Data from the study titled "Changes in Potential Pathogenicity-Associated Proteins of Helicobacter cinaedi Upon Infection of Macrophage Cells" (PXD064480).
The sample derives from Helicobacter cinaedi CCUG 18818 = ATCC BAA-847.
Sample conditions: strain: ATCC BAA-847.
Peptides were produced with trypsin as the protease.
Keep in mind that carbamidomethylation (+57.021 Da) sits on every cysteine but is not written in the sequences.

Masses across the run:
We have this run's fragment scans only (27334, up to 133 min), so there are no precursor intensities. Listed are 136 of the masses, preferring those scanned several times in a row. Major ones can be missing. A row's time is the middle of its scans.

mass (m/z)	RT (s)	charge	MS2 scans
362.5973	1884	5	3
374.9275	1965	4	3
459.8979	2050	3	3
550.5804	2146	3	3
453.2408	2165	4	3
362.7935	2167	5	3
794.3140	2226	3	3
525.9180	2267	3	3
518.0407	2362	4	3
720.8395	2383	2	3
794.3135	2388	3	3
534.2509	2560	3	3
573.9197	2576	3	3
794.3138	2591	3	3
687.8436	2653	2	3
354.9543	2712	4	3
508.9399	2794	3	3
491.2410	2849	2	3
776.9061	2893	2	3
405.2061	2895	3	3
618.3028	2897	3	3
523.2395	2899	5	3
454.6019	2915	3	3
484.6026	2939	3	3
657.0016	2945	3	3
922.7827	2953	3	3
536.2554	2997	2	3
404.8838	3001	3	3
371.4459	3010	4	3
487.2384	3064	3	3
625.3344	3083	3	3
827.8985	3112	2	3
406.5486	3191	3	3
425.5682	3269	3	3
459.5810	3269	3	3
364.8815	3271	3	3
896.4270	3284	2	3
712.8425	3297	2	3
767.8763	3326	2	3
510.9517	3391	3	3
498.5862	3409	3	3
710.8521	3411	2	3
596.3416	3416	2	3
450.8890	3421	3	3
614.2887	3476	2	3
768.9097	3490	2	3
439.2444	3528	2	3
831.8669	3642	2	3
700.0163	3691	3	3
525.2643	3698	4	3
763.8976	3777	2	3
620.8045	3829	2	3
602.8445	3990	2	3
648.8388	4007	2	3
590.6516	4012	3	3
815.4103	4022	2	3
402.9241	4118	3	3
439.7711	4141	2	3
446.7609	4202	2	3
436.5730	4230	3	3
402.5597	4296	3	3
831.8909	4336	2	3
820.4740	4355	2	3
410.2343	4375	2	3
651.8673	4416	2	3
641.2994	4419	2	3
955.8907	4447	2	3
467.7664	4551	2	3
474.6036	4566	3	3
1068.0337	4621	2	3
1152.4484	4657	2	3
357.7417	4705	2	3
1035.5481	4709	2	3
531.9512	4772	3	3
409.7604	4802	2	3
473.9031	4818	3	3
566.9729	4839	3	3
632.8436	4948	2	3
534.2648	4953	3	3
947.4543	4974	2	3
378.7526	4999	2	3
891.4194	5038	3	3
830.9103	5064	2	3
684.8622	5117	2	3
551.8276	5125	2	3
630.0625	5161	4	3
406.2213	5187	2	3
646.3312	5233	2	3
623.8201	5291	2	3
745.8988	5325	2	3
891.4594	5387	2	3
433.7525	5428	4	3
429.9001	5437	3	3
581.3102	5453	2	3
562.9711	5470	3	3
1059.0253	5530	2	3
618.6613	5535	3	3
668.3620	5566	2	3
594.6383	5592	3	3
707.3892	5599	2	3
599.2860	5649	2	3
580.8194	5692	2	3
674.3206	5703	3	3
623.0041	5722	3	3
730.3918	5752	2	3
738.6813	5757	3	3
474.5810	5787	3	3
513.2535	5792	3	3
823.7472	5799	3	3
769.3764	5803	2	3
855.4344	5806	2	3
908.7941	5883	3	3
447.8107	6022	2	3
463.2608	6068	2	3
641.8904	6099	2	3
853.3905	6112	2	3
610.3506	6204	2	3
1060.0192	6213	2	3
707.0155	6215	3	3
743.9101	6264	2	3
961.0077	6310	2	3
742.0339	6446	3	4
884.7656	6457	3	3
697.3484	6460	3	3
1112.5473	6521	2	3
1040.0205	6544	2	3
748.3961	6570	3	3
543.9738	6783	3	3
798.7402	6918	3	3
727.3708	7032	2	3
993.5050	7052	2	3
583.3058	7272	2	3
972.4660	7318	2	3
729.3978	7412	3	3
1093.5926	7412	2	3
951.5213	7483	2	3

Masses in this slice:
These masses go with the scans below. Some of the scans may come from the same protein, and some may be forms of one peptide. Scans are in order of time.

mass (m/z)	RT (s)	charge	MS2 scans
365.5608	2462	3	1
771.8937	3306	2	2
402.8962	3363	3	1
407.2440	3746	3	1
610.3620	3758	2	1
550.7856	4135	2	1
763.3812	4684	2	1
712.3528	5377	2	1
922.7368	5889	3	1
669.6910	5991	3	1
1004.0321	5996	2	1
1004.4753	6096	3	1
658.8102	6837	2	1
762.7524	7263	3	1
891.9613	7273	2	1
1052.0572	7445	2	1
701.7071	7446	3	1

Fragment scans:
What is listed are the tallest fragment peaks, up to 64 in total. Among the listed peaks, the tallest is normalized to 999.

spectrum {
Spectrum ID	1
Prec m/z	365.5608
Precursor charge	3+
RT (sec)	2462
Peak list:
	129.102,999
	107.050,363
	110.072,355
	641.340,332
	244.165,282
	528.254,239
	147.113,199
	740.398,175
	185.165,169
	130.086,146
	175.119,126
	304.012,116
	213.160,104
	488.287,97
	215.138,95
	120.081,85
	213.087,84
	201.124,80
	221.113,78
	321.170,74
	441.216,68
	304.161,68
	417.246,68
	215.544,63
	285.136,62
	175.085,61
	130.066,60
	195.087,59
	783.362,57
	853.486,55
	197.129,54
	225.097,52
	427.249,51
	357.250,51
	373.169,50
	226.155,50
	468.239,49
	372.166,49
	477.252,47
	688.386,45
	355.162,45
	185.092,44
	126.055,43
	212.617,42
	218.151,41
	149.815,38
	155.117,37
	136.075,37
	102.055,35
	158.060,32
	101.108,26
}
Rank 1: LKLVLSHER
Match confidence: 0.99
Source protein: Cell division topological specificity factor (minE, A0AAI8MPG3)
Matched peaks: [(101.108, "immonium K"), (102.055, "immonium E"), (110.072, "immonium H"), (175.119, "y1"), (221.113, "y3^2"), (304.161, "y2"), (321.170, "y5^2"), (427.249, "y7^2"), (441.216, "y3"), (528.254, "y4"), (641.340, "y5"), (740.398, "y6"), (853.486, "y7")]

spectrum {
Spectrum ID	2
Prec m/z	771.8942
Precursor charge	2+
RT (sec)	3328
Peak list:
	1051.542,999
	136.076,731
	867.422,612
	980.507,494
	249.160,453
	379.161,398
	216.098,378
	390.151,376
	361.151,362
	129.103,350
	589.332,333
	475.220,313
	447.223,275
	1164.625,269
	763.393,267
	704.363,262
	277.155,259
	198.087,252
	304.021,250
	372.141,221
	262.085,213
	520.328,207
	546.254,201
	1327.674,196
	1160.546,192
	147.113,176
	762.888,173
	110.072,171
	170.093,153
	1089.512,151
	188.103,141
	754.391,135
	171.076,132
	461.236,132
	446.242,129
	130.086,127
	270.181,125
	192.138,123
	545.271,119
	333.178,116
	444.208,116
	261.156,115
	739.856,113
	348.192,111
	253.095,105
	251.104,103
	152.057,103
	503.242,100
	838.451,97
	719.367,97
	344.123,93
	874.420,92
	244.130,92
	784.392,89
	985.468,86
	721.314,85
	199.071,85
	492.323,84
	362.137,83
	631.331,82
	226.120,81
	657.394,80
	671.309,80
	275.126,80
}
Rank 1: QSYIALYDKQGEK
Match confidence: 0.99
Source protein: Alkyl hydroperoxide reductase subunit C/ Thiol specific antioxidant domain-containing protein (HCBAA847_0350, A0AAI8MME1)
Matched peaks: [(129.103, "y1-H2O"), (130.086, "y1-NH3"), (136.076, "immonium Y"), (147.113, "y1"), (188.103, "a2"), (198.087, "b2-H2O"), (199.071, "b2-NH3"), (216.098, "b2"), (244.130, "internal-DK"), (249.160, "internal-YI-CO"), (251.104, "internal-SY"), (277.155, "internal-YI"), (333.178, "y3"), (348.192, "internal-YIA"), (361.151, "b3-H2O"), (362.137, "b3-NH3"), (379.161, "b3"), (444.208, "y4-NH3"), (461.236, "y4"), (475.220, "b4-NH3"), (545.271, "b5-H2O"), (546.254, "b5-NH3"), (589.332, "y5"), (704.363, "y6"), (762.888, "prec-H2O^2"), (763.393, "prec-H2O^2 iso1"), (867.422, "y7"), (980.507, "y8"), (1051.542, "y9"), (1164.625, "y10")]

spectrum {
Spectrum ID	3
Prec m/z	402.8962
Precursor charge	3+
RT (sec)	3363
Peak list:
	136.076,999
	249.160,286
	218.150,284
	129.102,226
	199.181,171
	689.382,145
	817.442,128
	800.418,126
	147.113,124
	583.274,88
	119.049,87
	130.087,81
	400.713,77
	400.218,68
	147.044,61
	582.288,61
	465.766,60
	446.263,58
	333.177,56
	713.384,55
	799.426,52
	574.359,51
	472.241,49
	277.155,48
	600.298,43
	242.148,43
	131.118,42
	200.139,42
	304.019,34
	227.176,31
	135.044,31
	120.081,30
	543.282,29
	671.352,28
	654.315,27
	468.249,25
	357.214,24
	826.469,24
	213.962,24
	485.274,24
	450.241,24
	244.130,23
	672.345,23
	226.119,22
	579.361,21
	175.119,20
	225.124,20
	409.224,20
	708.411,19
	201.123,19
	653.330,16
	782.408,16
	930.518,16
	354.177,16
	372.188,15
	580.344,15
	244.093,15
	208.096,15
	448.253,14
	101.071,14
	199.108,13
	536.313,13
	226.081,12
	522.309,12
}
Rank 1: YLIQDKLDAK
Match confidence: 0.99
Source protein: Alkyl hydroperoxide reductase subunit C/ Thiol specific antioxidant domain-containing protein (HCBAA847_0350, A0AAI8MME1)
Matched peaks: [(101.071, "immonium Q"), (129.102, "y1-H2O"), (130.087, "y1-NH3"), (136.076, "immonium Y"), (147.113, "y1"), (199.181, "internal-LI-CO"), (200.139, "y2-H2O"), (201.123, "y2-NH3"), (218.150, "y2"), (227.176, "internal-LI"), (242.148, "internal-IQ"), (244.093, "internal-QD"), (244.130, "internal-DK"), (249.160, "a2"), (277.155, "b2"), (333.177, "y3"), (357.214, "internal-DKL"), (372.188, "internal-QDK"), (400.218, "y7-H2O^2"), (400.713, "y7-NH3^2"), (409.224, "y7^2"), (446.263, "y4"), (465.766, "y8^2"), (472.241, "internal-DKLD"), (485.274, "internal-IQDK"), (522.309, "y9^2"), (574.359, "y5"), (689.382, "y6"), (799.426, "y7-H2O"), (800.418, "y7-NH3"), (817.442, "y7"), (930.518, "y8")]

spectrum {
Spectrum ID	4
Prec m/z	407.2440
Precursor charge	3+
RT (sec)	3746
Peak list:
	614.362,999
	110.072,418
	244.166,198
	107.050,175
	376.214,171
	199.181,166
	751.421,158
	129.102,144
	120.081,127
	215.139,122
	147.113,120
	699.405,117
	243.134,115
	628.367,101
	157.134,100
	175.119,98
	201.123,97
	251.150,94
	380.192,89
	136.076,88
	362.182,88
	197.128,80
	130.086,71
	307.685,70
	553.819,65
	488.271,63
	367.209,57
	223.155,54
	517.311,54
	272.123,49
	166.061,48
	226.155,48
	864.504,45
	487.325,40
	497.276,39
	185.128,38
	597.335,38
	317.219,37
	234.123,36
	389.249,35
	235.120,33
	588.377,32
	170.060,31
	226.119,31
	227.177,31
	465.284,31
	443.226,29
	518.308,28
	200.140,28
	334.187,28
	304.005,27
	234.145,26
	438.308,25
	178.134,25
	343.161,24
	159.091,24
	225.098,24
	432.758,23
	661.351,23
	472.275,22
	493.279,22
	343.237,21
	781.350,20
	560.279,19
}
Rank 1: ILEIHPQTLR
Match confidence: 0.99
Source protein: Heat shock transcriptional regulator (hspR, A0AAI8MLS6)
Matched peaks: [(110.072, "immonium H"), (175.119, "y1"), (197.128, "internal-TL-H2O"), (199.181, "a2"), (215.139, "internal-TL"), (223.155, "internal-IH-CO"), (226.119, "internal-PQ"), (227.177, "b2"), (235.120, "internal-HP"), (243.134, "internal-LE"), (251.150, "internal-IH"), (307.685, "y5^2"), (362.182, "internal-EIH-H2O"), (367.209, "y6-H2O^2"), (376.214, "y6^2"), (380.192, "internal-EIH"), (389.249, "y3"), (432.758, "y7^2"), (488.271, "y8-H2O^2"), (493.279, "internal-LEIH"), (497.276, "y8^2"), (517.311, "y4"), (553.819, "y9^2"), (597.335, "y5-NH3"), (614.362, "y5"), (751.421, "y6"), (864.504, "y7")]

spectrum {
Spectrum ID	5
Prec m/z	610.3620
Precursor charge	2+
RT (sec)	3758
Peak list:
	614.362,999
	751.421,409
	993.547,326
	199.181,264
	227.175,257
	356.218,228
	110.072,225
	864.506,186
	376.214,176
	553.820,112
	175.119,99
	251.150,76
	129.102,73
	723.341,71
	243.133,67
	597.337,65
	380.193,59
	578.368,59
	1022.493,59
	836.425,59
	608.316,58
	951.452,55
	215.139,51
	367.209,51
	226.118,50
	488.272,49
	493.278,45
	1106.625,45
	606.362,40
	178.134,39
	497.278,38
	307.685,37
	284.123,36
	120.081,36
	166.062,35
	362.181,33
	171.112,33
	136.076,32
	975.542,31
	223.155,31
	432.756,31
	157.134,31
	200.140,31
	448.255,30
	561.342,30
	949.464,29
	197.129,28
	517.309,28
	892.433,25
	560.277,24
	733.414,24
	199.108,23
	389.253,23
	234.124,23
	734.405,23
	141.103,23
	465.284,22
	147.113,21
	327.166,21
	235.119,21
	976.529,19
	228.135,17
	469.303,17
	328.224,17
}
The same neutral mass as scan 4, at another charge and at about the same time. Shared peaks include scan 4's y5, y5^2, y6, y6^2, y7, y7^2, y8^2 and y9^2.
Rank 1: ILEIHPQTLR
Match confidence: 0.99
Source protein: Heat shock transcriptional regulator (hspR, A0AAI8MLS6)
Matched peaks: [(110.072, "immonium H"), (175.119, "y1"), (197.129, "internal-TL-H2O"), (199.181, "a2"), (215.139, "internal-TL"), (223.155, "internal-IH-CO"), (226.118, "internal-PQ"), (227.175, "b2"), (235.119, "internal-HP"), (243.133, "internal-LE"), (251.150, "internal-IH"), (307.685, "y5^2"), (327.166, "internal-PQT"), (328.224, "a3"), (356.218, "b3"), (362.181, "internal-EIH-H2O"), (367.209, "y6-H2O^2"), (376.214, "y6^2"), (380.193, "internal-EIH"), (389.253, "y3"), (432.756, "y7^2"), (469.303, "b4"), (488.272, "y8-H2O^2"), (493.278, "internal-LEIH"), (497.278, "y8^2"), (517.309, "y4"), (553.820, "y9^2"), (578.368, "a5"), (597.337, "y5-NH3"), (606.362, "b5"), (614.362, "y5"), (733.414, "y6-H2O"), (751.421, "y6"), (864.506, "y7"), (975.542, "y8-H2O"), (976.529, "y8-NH3"), (993.547, "y8"), (1106.625, "y9")]

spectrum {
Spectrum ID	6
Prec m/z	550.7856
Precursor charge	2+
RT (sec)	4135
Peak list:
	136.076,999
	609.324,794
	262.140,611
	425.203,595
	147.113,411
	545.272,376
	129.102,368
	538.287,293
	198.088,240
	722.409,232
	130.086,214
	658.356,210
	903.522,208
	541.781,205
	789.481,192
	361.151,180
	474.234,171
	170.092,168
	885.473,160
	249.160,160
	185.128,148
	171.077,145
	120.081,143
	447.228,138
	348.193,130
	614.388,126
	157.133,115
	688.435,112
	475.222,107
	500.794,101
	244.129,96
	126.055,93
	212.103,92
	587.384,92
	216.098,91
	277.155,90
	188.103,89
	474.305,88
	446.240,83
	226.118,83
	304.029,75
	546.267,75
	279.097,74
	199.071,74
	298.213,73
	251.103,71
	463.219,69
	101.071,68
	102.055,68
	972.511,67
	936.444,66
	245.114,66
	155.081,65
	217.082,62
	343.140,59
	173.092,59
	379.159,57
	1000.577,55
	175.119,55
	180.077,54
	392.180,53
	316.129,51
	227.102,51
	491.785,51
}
Against scan 2, the neutral mass is about 442.22 Da lighter. Shared peaks include that scan's b2, b3 and y1. Shifted by that mass: that scan's y6 to 262.140 (y2 here), y7 to 425.203 (y3 here), y8 to 538.287 (y4 here), y9 to 609.324 (y5 here), y10 to 722.409 (y6 here).
Rank 1: QSYIALYDK
Match confidence: 0.99
Source protein: Alkyl hydroperoxide reductase subunit C/ Thiol specific antioxidant domain-containing protein (HCBAA847_0350, A0AAI8MME1)
Matched peaks: [(101.071, "a1"), (129.102, "y1-H2O"), (130.086, "y1-NH3"), (136.076, "immonium Y"), (147.113, "y1"), (157.133, "internal-IA-CO"), (185.128, "internal-IA"), (188.103, "a2"), (198.088, "b2-H2O"), (199.071, "b2-NH3"), (216.098, "b2"), (244.129, "y2-H2O"), (245.114, "y2-NH3"), (249.160, "internal-YI-CO"), (251.103, "internal-SY"), (262.140, "y2"), (277.155, "internal-YI"), (279.097, "internal-YD"), (298.213, "internal-IAL"), (348.193, "internal-YIA"), (361.151, "b3-H2O"), (379.159, "b3"), (392.180, "internal-LYD"), (425.203, "y3"), (463.219, "internal-ALYD"), (474.234, "b4-H2O"), (475.222, "b4-NH3"), (538.287, "y4"), (541.781, "prec-H2O^2"), (545.272, "b5-H2O"), (609.324, "y5"), (658.356, "b6-H2O"), (722.409, "y6"), (885.473, "y7"), (936.444, "b8-H2O"), (972.511, "y8")]
Further peaks fit a co-eluting peptide: VPNTTLISVR (2+, m/z 550.33): y1 175.119, y4 474.305, y5 587.384, y6 688.435, y7 789.481, y8 903.522, y9 1000.577

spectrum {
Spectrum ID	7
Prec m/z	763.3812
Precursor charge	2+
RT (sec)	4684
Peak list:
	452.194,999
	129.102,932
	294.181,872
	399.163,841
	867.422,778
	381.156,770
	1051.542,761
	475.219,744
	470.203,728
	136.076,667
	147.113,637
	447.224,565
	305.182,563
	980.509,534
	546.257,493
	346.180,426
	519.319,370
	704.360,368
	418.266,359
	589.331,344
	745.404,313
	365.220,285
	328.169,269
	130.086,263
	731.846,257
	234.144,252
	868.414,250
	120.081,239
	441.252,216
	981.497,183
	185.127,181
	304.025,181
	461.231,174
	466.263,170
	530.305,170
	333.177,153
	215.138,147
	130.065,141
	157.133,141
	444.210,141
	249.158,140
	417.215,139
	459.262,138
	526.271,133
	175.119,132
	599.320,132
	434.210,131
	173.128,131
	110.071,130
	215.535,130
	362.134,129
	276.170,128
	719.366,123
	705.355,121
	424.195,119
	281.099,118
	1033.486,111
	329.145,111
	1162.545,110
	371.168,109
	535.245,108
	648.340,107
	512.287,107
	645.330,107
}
Against scan 2, this peptide measures about 17.03 Da lighter. Shared peaks include that scan's y1, y3, y4, y5, y6, y7, y8 and y9. Moved by the same mass: scan 2's b3 to 362.134.
Rank 1: [Gln->pyro-Glu]-QSYIALYDKQGEK
Match confidence: 0.99
Source protein: Alkyl hydroperoxide reductase subunit C/ Thiol specific antioxidant domain-containing protein (HCBAA847_0350, A0AAI8MME1)
Matched peaks: [(129.102, "y1-H2O"), (130.086, "y1-NH3"), (136.076, "immonium Y"), (147.113, "y1"), (333.177, "y3"), (362.134, "b3"), (434.210, "y7^2"), (444.210, "y4-NH3"), (447.224, "a4"), (461.231, "y4"), (475.219, "b4"), (526.271, "y9^2"), (546.257, "b5"), (589.331, "y5"), (704.360, "y6"), (867.422, "y7"), (980.509, "y8"), (1051.542, "y9")]

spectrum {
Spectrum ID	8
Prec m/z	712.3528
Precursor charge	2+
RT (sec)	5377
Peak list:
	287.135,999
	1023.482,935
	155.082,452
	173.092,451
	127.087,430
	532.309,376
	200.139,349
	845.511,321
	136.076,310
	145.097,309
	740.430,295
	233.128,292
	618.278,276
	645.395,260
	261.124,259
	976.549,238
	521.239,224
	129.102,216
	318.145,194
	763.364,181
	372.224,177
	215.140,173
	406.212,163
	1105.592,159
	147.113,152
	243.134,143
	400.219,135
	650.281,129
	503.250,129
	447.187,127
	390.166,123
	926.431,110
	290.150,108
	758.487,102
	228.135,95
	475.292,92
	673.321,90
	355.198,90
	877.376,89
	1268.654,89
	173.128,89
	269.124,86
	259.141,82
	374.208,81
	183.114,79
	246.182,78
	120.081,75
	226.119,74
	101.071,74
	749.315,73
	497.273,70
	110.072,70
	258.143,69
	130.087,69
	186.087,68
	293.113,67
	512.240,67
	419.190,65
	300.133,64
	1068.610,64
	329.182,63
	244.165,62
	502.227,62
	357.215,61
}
Rank 1: TANIPYLEDMQK via the M+1 peak
Match confidence: 0.99
Source protein: Cell division topological specificity factor (minE, A0AAI8MPG3)
Matched peaks: [(101.071, "immonium Q"), (129.102, "y1-H2O"), (130.087, "y1-NH3"), (136.076, "immonium Y"), (145.097, "a2"), (147.113, "y1"), (155.082, "b2-H2O"), (173.092, "b2"), (186.087, "internal-AN"), (200.139, "internal-NI-CO"), (215.140, "internal-LE-CO"), (228.135, "internal-NI"), (233.128, "internal-PY-CO"), (243.134, "internal-LE"), (258.143, "y2-NH3"), (259.141, "a3"), (261.124, "internal-PY"), (269.124, "b3-H2O"), (287.135, "b3"), (372.224, "a4"), (374.208, "internal-IPY"), (400.219, "b4"), (406.212, "y3"), (497.273, "b5"), (503.250, "internal-PYLE"), (512.240, "y8^2"), (521.239, "y4"), (618.278, "internal-PYLED"), (650.281, "y5"), (749.315, "internal-PYLEDM"), (763.364, "y6"), (926.431, "y7"), (1023.482, "y8")]

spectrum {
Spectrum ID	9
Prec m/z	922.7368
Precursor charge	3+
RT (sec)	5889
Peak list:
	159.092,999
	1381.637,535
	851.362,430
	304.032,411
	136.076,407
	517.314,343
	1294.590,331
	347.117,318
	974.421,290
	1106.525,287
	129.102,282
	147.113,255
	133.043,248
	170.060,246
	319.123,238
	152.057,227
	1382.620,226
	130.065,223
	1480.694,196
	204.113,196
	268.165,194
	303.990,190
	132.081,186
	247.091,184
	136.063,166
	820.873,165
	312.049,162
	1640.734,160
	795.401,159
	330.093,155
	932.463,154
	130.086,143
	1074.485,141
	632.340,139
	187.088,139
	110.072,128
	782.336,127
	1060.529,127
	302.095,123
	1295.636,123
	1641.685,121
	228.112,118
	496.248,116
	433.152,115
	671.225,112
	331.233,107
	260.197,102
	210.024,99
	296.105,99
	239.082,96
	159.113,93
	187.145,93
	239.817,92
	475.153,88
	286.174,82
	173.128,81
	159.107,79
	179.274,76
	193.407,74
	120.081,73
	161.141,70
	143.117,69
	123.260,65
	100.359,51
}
Rank 1: WCGNTSLGSYCVSSTSSHYDWAIK
Match confidence: 0.99
Source protein: ClbS/DfsB family four-helix bundle protein (HCBAA847_0559, A0AAI8MM63)
Matched peaks: [(110.072, "immonium H"), (129.102, "y1-H2O"), (130.086, "y1-NH3"), (133.043, "immonium C(cam)"), (136.076, "immonium Y"), (147.113, "y1"), (159.092, "immonium W"), (260.197, "y2"), (319.123, "a2"), (331.233, "y3"), (347.117, "b2"), (433.152, "internal-CGNT"), (517.314, "y4"), (632.340, "y5"), (795.401, "y6"), (820.873, "y14^2"), (932.463, "y7"), (974.421, "y17^2"), (1074.485, "y19^2"), (1106.525, "y9"), (1294.590, "y11"), (1381.637, "y12"), (1480.694, "y13"), (1640.734, "y14")]

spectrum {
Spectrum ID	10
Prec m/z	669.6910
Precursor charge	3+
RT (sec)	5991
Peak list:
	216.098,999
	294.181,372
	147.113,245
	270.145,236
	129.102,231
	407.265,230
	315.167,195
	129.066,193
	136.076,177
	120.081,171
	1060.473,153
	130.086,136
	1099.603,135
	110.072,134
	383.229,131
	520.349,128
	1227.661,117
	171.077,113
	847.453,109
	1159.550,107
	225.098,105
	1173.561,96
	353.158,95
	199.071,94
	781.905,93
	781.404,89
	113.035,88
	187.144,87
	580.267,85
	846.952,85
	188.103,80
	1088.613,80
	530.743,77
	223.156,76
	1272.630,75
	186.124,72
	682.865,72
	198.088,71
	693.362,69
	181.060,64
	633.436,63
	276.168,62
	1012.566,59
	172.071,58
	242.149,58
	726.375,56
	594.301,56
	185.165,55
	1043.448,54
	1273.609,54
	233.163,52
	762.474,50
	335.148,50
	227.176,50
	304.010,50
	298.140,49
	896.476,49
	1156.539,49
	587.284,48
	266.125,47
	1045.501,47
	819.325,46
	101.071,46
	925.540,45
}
Rank 1: TNVLQSHQSSYEIILFK
Match confidence: 0.99
Source protein: Heat shock transcriptional regulator (hspR, A0AAI8MLS6)
Matched peaks: [(101.071, "immonium Q"), (110.072, "immonium H"), (120.081, "immonium F"), (129.102, "y1-H2O"), (130.086, "y1-NH3"), (136.076, "immonium Y"), (147.113, "y1"), (188.103, "a2"), (198.088, "b2-H2O"), (199.071, "b2-NH3"), (216.098, "b2"), (225.098, "internal-SH"), (227.176, "internal-II"), (242.149, "internal-LQ"), (266.125, "internal-HQ"), (276.168, "y2-H2O"), (294.181, "y2"), (298.140, "b3-NH3"), (315.167, "b3"), (335.148, "internal-QSH-H2O"), (353.158, "internal-QSH"), (407.265, "y3"), (520.349, "y4"), (633.436, "y5"), (682.865, "y11^2"), (726.375, "y12^2"), (762.474, "y6"), (781.404, "y13-H2O^2"), (781.905, "y13-H2O^2 iso1"), (846.952, "y14^2"), (847.453, "y14^2 iso1"), (925.540, "y7"), (1012.566, "y8"), (1099.603, "y9"), (1227.661, "y10")]

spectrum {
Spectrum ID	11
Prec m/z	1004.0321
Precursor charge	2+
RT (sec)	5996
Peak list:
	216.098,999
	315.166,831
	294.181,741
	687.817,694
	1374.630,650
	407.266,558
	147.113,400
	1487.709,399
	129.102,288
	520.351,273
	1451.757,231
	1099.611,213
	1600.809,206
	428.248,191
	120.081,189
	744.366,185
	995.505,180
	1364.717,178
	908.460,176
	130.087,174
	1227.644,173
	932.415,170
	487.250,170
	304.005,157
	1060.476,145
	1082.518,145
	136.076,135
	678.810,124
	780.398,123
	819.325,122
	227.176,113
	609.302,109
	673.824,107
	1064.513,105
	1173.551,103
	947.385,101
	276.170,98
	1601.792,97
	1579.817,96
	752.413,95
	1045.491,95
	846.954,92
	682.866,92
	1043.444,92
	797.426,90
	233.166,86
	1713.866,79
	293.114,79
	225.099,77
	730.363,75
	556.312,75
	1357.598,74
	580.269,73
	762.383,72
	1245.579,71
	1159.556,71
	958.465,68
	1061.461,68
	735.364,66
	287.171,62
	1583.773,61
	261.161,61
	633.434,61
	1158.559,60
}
The same neutral mass as scan 10, at another charge and at about the same time. Shared peaks include scan 10's y2, y3, y4, y5, y9, y10, y11^2 and y14^2.
Rank 1: TNVLQSHQSSYEIILFK
Match confidence: 0.99
Source protein: Heat shock transcriptional regulator (hspR, A0AAI8MLS6)
Matched peaks: [(120.081, "immonium F"), (129.102, "y1-H2O"), (130.087, "y1-NH3"), (136.076, "immonium Y"), (147.113, "y1"), (216.098, "b2"), (225.099, "internal-SH"), (227.176, "internal-II"), (233.166, "internal-LF-CO"), (261.161, "internal-LF"), (276.170, "y2-H2O"), (287.171, "a3"), (293.114, "internal-YE"), (294.181, "y2"), (315.166, "b3"), (407.266, "y3"), (428.248, "b4"), (520.351, "y4"), (556.312, "b5"), (633.434, "y5"), (678.810, "b12-H2O^2"), (682.866, "y11^2"), (687.817, "b12^2"), (735.364, "b13-H2O^2"), (744.366, "b13^2"), (762.383, "b7-H2O"), (780.398, "b7"), (846.954, "y14^2"), (908.460, "b8"), (995.505, "b9"), (1064.513, "b10-H2O"), (1082.518, "b10"), (1099.611, "y9"), (1227.644, "y10"), (1245.579, "b11"), (1357.598, "b12-NH3"), (1364.717, "y11"), (1374.630, "b12"), (1451.757, "y12"), (1487.709, "b13"), (1579.817, "y13"), (1583.773, "b14-NH3"), (1600.809, "b14"), (1713.866, "b15")]

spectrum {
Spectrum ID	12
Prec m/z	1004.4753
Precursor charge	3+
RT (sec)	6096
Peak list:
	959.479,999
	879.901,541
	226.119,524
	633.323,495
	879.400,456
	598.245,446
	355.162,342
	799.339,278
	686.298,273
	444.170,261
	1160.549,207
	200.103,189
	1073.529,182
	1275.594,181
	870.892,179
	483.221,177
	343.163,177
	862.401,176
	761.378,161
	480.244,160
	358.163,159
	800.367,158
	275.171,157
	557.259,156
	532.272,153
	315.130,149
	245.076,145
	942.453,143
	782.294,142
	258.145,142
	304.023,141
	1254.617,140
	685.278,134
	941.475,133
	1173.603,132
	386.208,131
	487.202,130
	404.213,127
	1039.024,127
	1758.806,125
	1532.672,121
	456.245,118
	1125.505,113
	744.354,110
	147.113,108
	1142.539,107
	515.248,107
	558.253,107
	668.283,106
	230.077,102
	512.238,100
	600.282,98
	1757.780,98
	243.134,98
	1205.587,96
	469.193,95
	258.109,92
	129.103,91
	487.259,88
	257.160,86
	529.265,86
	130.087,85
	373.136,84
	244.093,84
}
Rank 1: AQDEIEILDNIPQEQDSNPTQTQEQK
Match confidence: 0.99
Source protein: Alkyl hydroperoxide reductase subunit C/ Thiol specific antioxidant domain-containing protein (HCBAA847_0350, A0AAI8MME1)
Matched peaks: [(129.103, "y1-H2O"), (130.087, "y1-NH3"), (147.113, "y1"), (200.103, "b2"), (226.119, "internal-PQ"), (230.077, "internal-DN"), (243.134, "internal-EI"), (244.093, "internal-QD"), (245.076, "internal-DE"), (257.160, "y2-H2O"), (258.109, "internal-QE"), (258.145, "y2-NH3"), (275.171, "y2"), (315.130, "b3"), (343.163, "internal-LDN"), (355.162, "internal-PQE"), (358.163, "internal-DEI"), (373.136, "internal-QDE"), (386.208, "y3-H2O"), (404.213, "y3"), (444.170, "b4"), (456.245, "internal-ILDN"), (480.244, "y8^2"), (483.221, "internal-PQEQ"), (487.202, "internal-DEIE"), (515.248, "y4-NH3"), (529.265, "a5"), (532.272, "y4"), (557.259, "b5"), (598.245, "internal-PQEQD"), (633.323, "y5"), (668.283, "b6-H2O"), (685.278, "internal-PQEQDS"), (686.298, "b6"), (744.354, "y6-NH3"), (761.378, "y6"), (870.892, "y15-NH3^2"), (879.400, "y15^2"), (879.901, "y15^2 iso1"), (941.475, "y8-H2O"), (942.453, "y8-NH3"), (959.479, "y8"), (1073.529, "y9"), (1142.539, "y10-H2O"), (1160.549, "y10"), (1254.617, "b11"), (1275.594, "y11"), (1532.672, "y13"), (1757.780, "y15")]

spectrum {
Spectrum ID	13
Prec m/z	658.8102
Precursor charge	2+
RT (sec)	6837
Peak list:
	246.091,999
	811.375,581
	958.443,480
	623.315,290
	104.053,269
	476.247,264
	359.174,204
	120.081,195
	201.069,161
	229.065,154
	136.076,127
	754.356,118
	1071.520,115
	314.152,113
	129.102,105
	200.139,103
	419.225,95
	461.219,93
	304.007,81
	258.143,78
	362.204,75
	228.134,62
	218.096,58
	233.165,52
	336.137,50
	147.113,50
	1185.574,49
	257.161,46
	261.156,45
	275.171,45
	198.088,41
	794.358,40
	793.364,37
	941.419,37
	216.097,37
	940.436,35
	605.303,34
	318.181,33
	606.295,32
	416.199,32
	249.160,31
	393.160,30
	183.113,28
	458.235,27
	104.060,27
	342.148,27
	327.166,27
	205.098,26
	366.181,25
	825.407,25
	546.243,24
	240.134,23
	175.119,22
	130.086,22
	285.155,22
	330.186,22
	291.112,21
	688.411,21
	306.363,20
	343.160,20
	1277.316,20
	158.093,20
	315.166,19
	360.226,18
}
Rank 1: MNLFGMFGGSQK
Match confidence: 0.99
Source protein: Cell division topological specificity factor (minE, A0AAI8MPG3)
Matched peaks: [(104.053, "immonium M"), (120.081, "immonium F"), (129.102, "y1-H2O"), (130.086, "y1-NH3"), (147.113, "y1"), (198.088, "internal-SQ-H2O"), (200.139, "internal-NL-CO"), (205.098, "internal-FG"), (216.097, "internal-SQ"), (218.096, "a2"), (228.134, "internal-NL"), (229.065, "b2-NH3"), (246.091, "b2"), (257.161, "y2-H2O"), (258.143, "y2-NH3"), (275.171, "y2"), (318.181, "internal-LFG"), (336.137, "internal-FGM"), (342.148, "b3-NH3"), (359.174, "b3"), (362.204, "y3"), (393.160, "internal-GMFG"), (419.225, "y4"), (458.235, "y5-H2O"), (476.247, "y5"), (546.243, "b5-NH3"), (605.303, "y6-H2O"), (623.315, "y6"), (754.356, "y7"), (793.364, "y8-H2O"), (794.358, "y8-NH3"), (811.375, "y8"), (940.436, "y9-H2O"), (941.419, "y9-NH3"), (958.443, "y9"), (1071.520, "y10"), (1185.574, "y11")]

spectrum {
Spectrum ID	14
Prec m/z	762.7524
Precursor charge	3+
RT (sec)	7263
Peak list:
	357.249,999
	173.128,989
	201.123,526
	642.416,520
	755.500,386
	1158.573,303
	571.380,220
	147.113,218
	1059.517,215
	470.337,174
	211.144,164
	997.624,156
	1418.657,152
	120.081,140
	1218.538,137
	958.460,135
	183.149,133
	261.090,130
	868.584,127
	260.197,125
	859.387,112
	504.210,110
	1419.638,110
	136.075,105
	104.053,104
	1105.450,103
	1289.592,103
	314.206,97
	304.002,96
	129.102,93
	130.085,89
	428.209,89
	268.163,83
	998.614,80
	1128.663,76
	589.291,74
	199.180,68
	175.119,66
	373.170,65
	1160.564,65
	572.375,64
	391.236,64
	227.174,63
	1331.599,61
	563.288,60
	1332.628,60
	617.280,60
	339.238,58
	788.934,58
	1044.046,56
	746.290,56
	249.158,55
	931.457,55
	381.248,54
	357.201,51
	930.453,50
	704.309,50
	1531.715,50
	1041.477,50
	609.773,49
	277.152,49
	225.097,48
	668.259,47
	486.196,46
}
Rank 1: SLLYQSHTEVMELIATLPLK
Match confidence: 0.99
Source protein: ClbS/DfsB family four-helix bundle protein (HCBAA847_0559, A0AAI8MM63)
Matched peaks: [(104.053, "immonium M"), (129.102, "y1-H2O"), (130.085, "y1-NH3"), (136.075, "immonium Y"), (147.113, "y1"), (173.128, "a2"), (183.149, "internal-LP-CO"), (199.180, "internal-LL-CO"), (201.123, "b2"), (211.144, "internal-LP"), (225.097, "internal-SH"), (227.174, "internal-LL"), (249.158, "internal-LY-CO"), (260.197, "y2"), (261.090, "internal-ME"), (277.152, "internal-LY"), (314.206, "b3"), (339.238, "y3-H2O"), (357.249, "y3"), (470.337, "y4"), (571.380, "y5"), (642.416, "y6"), (755.500, "y7"), (788.934, "y14-H2O^2"), (868.584, "y8"), (997.624, "y9"), (1059.517, "b9"), (1128.663, "y10"), (1158.573, "b10"), (1418.657, "b12")]

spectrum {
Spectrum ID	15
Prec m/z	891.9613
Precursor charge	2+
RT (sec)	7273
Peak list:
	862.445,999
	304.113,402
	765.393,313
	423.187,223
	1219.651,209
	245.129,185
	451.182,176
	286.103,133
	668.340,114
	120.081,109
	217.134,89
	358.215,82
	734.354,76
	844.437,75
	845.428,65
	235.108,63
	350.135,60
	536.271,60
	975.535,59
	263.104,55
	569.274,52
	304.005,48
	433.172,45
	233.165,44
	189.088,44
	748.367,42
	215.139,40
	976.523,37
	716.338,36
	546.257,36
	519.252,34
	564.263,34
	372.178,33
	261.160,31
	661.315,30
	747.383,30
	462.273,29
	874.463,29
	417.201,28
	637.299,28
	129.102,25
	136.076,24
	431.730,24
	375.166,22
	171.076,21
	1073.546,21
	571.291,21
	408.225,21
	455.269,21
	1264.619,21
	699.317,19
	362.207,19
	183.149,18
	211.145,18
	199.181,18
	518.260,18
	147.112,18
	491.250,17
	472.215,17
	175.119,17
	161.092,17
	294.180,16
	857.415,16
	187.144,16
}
Rank 1: TSDFIPFLPPPYNFK
Match confidence: 0.99
Source protein: ClbS/DfsB family four-helix bundle protein (HCBAA847_0559, A0AAI8MM63)
Matched peaks: [(120.081, "immonium F"), (129.102, "y1-H2O"), (136.076, "immonium Y"), (147.112, "y1"), (161.092, "a2"), (171.076, "b2-H2O"), (183.149, "internal-IP-CO"), (189.088, "b2"), (211.145, "internal-IP"), (217.134, "internal-PF-CO"), (233.165, "internal-FI-CO"), (235.108, "internal-DF-CO"), (245.129, "internal-PF"), (261.160, "internal-FI"), (263.104, "internal-DF"), (286.103, "b3-H2O"), (294.180, "y2"), (304.113, "b3"), (350.135, "internal-SDF"), (358.215, "internal-FIP"), (375.166, "internal-PYN"), (408.225, "y3"), (423.187, "a4"), (431.730, "y7^2"), (433.172, "b4-H2O"), (451.182, "b4"), (472.215, "internal-PPYN"), (536.271, "a5"), (546.257, "b5-H2O"), (564.263, "b5"), (569.274, "internal-PPPYN"), (571.291, "y4"), (661.315, "b6"), (668.340, "y5"), (716.338, "internal-PPPYNF"), (748.367, "y6-NH3"), (765.393, "y6"), (845.428, "y7-NH3"), (862.445, "y7"), (975.535, "y8"), (1219.651, "y10")]

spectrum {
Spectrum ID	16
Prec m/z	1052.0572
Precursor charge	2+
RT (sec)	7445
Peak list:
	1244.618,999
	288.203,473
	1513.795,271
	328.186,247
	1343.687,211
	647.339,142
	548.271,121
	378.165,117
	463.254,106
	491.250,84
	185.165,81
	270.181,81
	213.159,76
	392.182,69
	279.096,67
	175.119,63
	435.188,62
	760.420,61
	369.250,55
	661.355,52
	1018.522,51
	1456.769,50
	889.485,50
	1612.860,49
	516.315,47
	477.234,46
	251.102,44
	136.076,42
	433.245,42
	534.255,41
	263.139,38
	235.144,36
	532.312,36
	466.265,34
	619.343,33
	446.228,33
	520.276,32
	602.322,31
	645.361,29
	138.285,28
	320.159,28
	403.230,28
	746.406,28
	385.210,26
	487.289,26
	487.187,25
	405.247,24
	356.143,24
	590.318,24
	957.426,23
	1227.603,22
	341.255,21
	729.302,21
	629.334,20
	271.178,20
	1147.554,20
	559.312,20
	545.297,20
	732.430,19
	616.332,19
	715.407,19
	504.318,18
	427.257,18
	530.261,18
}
Rank 1: VIDYVGLVPEEMIELDIR
Match confidence: 0.99
Source protein: Alkyl hydroperoxide reductase subunit C/ Thiol specific antioxidant domain-containing protein (HCBAA847_0350, A0AAI8MME1)
Matched peaks: [(136.076, "immonium Y"), (175.119, "y1"), (185.165, "a2"), (213.159, "b2"), (235.144, "internal-YV-CO"), (251.102, "internal-DY-CO"), (263.139, "internal-YV"), (270.181, "internal-VGL"), (271.178, "y2-NH3"), (279.096, "internal-DY"), (288.203, "y2"), (320.159, "internal-YVG"), (328.186, "b3"), (356.143, "internal-PEE"), (369.250, "internal-VGLV"), (378.165, "internal-DYV"), (392.182, "internal-IDY"), (403.230, "y3"), (433.245, "internal-YVGL"), (435.188, "internal-DYVG"), (463.254, "a4"), (487.187, "internal-PEEM"), (491.250, "b4"), (516.315, "y4"), (590.318, "b5"), (619.343, "a6"), (629.334, "b6-H2O"), (645.361, "y5"), (647.339, "b6"), (732.430, "a7"), (760.420, "b7"), (889.485, "y7"), (1018.522, "y8"), (1227.603, "y10-NH3"), (1244.618, "y10"), (1343.687, "y11"), (1456.769, "y12"), (1513.795, "y13"), (1612.860, "y14")]

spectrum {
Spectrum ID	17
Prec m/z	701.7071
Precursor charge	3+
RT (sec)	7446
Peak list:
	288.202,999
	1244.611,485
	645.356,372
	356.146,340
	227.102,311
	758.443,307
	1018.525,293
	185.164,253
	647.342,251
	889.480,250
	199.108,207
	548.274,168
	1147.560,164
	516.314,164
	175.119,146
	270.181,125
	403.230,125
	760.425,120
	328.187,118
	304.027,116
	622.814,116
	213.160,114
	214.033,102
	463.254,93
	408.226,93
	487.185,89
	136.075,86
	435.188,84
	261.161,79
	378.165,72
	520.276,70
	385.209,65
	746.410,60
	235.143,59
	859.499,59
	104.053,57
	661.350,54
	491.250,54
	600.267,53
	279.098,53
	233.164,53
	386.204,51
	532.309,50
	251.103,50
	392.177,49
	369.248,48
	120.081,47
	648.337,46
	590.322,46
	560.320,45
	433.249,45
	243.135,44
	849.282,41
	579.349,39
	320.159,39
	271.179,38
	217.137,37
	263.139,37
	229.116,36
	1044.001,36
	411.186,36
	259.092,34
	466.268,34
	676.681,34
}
The same neutral mass as scan 16, at another charge and at about the same time. The peaks in common include scan 16's y1, y2, y3, y4, y5, y7, y8 and y10.
Rank 1: VIDYVGLVPEEMIELDIR
Match confidence: 0.99
Source protein: Alkyl hydroperoxide reductase subunit C/ Thiol specific antioxidant domain-containing protein (HCBAA847_0350, A0AAI8MME1)
Matched peaks: [(104.053, "immonium M"), (136.075, "immonium Y"), (175.119, "y1"), (185.164, "a2"), (199.108, "internal-PE-CO"), (213.160, "b2"), (227.102, "internal-PE"), (229.116, "internal-ID"), (235.143, "internal-YV-CO"), (243.135, "internal-IE"), (251.103, "internal-DY-CO"), (259.092, "internal-EE"), (263.139, "internal-YV"), (270.181, "internal-VGL"), (271.179, "y2-NH3"), (279.098, "internal-DY"), (288.202, "y2"), (320.159, "internal-YVG"), (328.187, "b3"), (356.146, "internal-PEE"), (369.248, "internal-VGLV"), (378.165, "internal-DYV"), (386.204, "y3-NH3"), (403.230, "y3"), (435.188, "internal-DYVG"), (463.254, "a4"), (487.185, "internal-PEEM"), (491.250, "b4"), (516.314, "y4"), (590.322, "b5"), (600.267, "internal-PEEMI"), (622.814, "y10^2"), (645.356, "y5"), (647.342, "b6"), (758.443, "y6"), (760.425, "b7"), (859.499, "b8"), (889.480, "y7"), (1018.525, "y8"), (1147.560, "y9"), (1244.611, "y10")]

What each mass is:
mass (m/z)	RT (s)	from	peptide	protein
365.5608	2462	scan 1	LKLVLSHER	minE
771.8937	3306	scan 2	QSYIALYDKQGEK	Alkyl hydroperoxide reductase subunit C/ Thiol specific antioxidant domain-containing protein (A0AAI8MME1)
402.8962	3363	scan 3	YLIQDKLDAK	Alkyl hydroperoxide reductase subunit C/ Thiol specific antioxidant domain-containing protein (A0AAI8MME1)
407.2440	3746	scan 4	ILEIHPQTLR	hspR
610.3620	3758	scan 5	ILEIHPQTLR	hspR
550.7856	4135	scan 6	QSYIALYDK	Alkyl hydroperoxide reductase subunit C/ Thiol specific antioxidant domain-containing protein (A0AAI8MME1)
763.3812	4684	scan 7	[Gln->pyro-Glu]-QSYIALYDKQGEK	Alkyl hydroperoxide reductase subunit C/ Thiol specific antioxidant domain-containing protein (A0AAI8MME1)
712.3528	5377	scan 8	TANIPYLEDMQK via the M+1 peak	minE
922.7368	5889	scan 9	WCGNTSLGSYCVSSTSSHYDWAIK	ClbS/DfsB family four-helix bundle protein (A0AAI8MM63)
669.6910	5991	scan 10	TNVLQSHQSSYEIILFK	hspR
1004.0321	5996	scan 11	TNVLQSHQSSYEIILFK	hspR
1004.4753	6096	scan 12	AQDEIEILDNIPQEQDSNPTQTQEQK	Alkyl hydroperoxide reductase subunit C/ Thiol specific antioxidant domain-containing protein (A0AAI8MME1)
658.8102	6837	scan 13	MNLFGMFGGSQK	minE
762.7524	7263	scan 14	SLLYQSHTEVMELIATLPLK	ClbS/DfsB family four-helix bundle protein (A0AAI8MM63)
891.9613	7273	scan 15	TSDFIPFLPPPYNFK	ClbS/DfsB family four-helix bundle protein (A0AAI8MM63)
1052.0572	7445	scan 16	VIDYVGLVPEEMIELDIR	Alkyl hydroperoxide reductase subunit C/ Thiol specific antioxidant domain-containing protein (A0AAI8MME1)
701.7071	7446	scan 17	VIDYVGLVPEEMIELDIR	Alkyl hydroperoxide reductase subunit C/ Thiol specific antioxidant domain-containing protein (A0AAI8MME1)

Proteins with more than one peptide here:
- Scans 1, 8 and 13: 3 peptides of Cell division topological specificity factor (minE, A0AAI8MPG3). These scans cover residues 1-12 and 21-41 of its 83 residues.
- Scans 2, 3, 6, 7, 12, 16 and 17: 5 peptides of Alkyl hydroperoxide reductase subunit C/ Thiol specific antioxidant domain-containing protein (HCBAA847_0350, A0AAI8MME1). These scans cover residues 158-224 of its 224 residues.
- Scans 4, 5, 10 and 11: 2 peptides of Heat shock transcriptional regulator (hspR, A0AAI8MLS6). These scans cover residues 17-26 and 102-118 of its 120 residues.
- Scans 9, 14 and 15: 3 peptides of ClbS/DfsB family four-helix bundle protein (HCBAA847_0559, A0AAI8MM63). These scans cover residues 71-85, 108-127 and 137-160 of its 170 residues.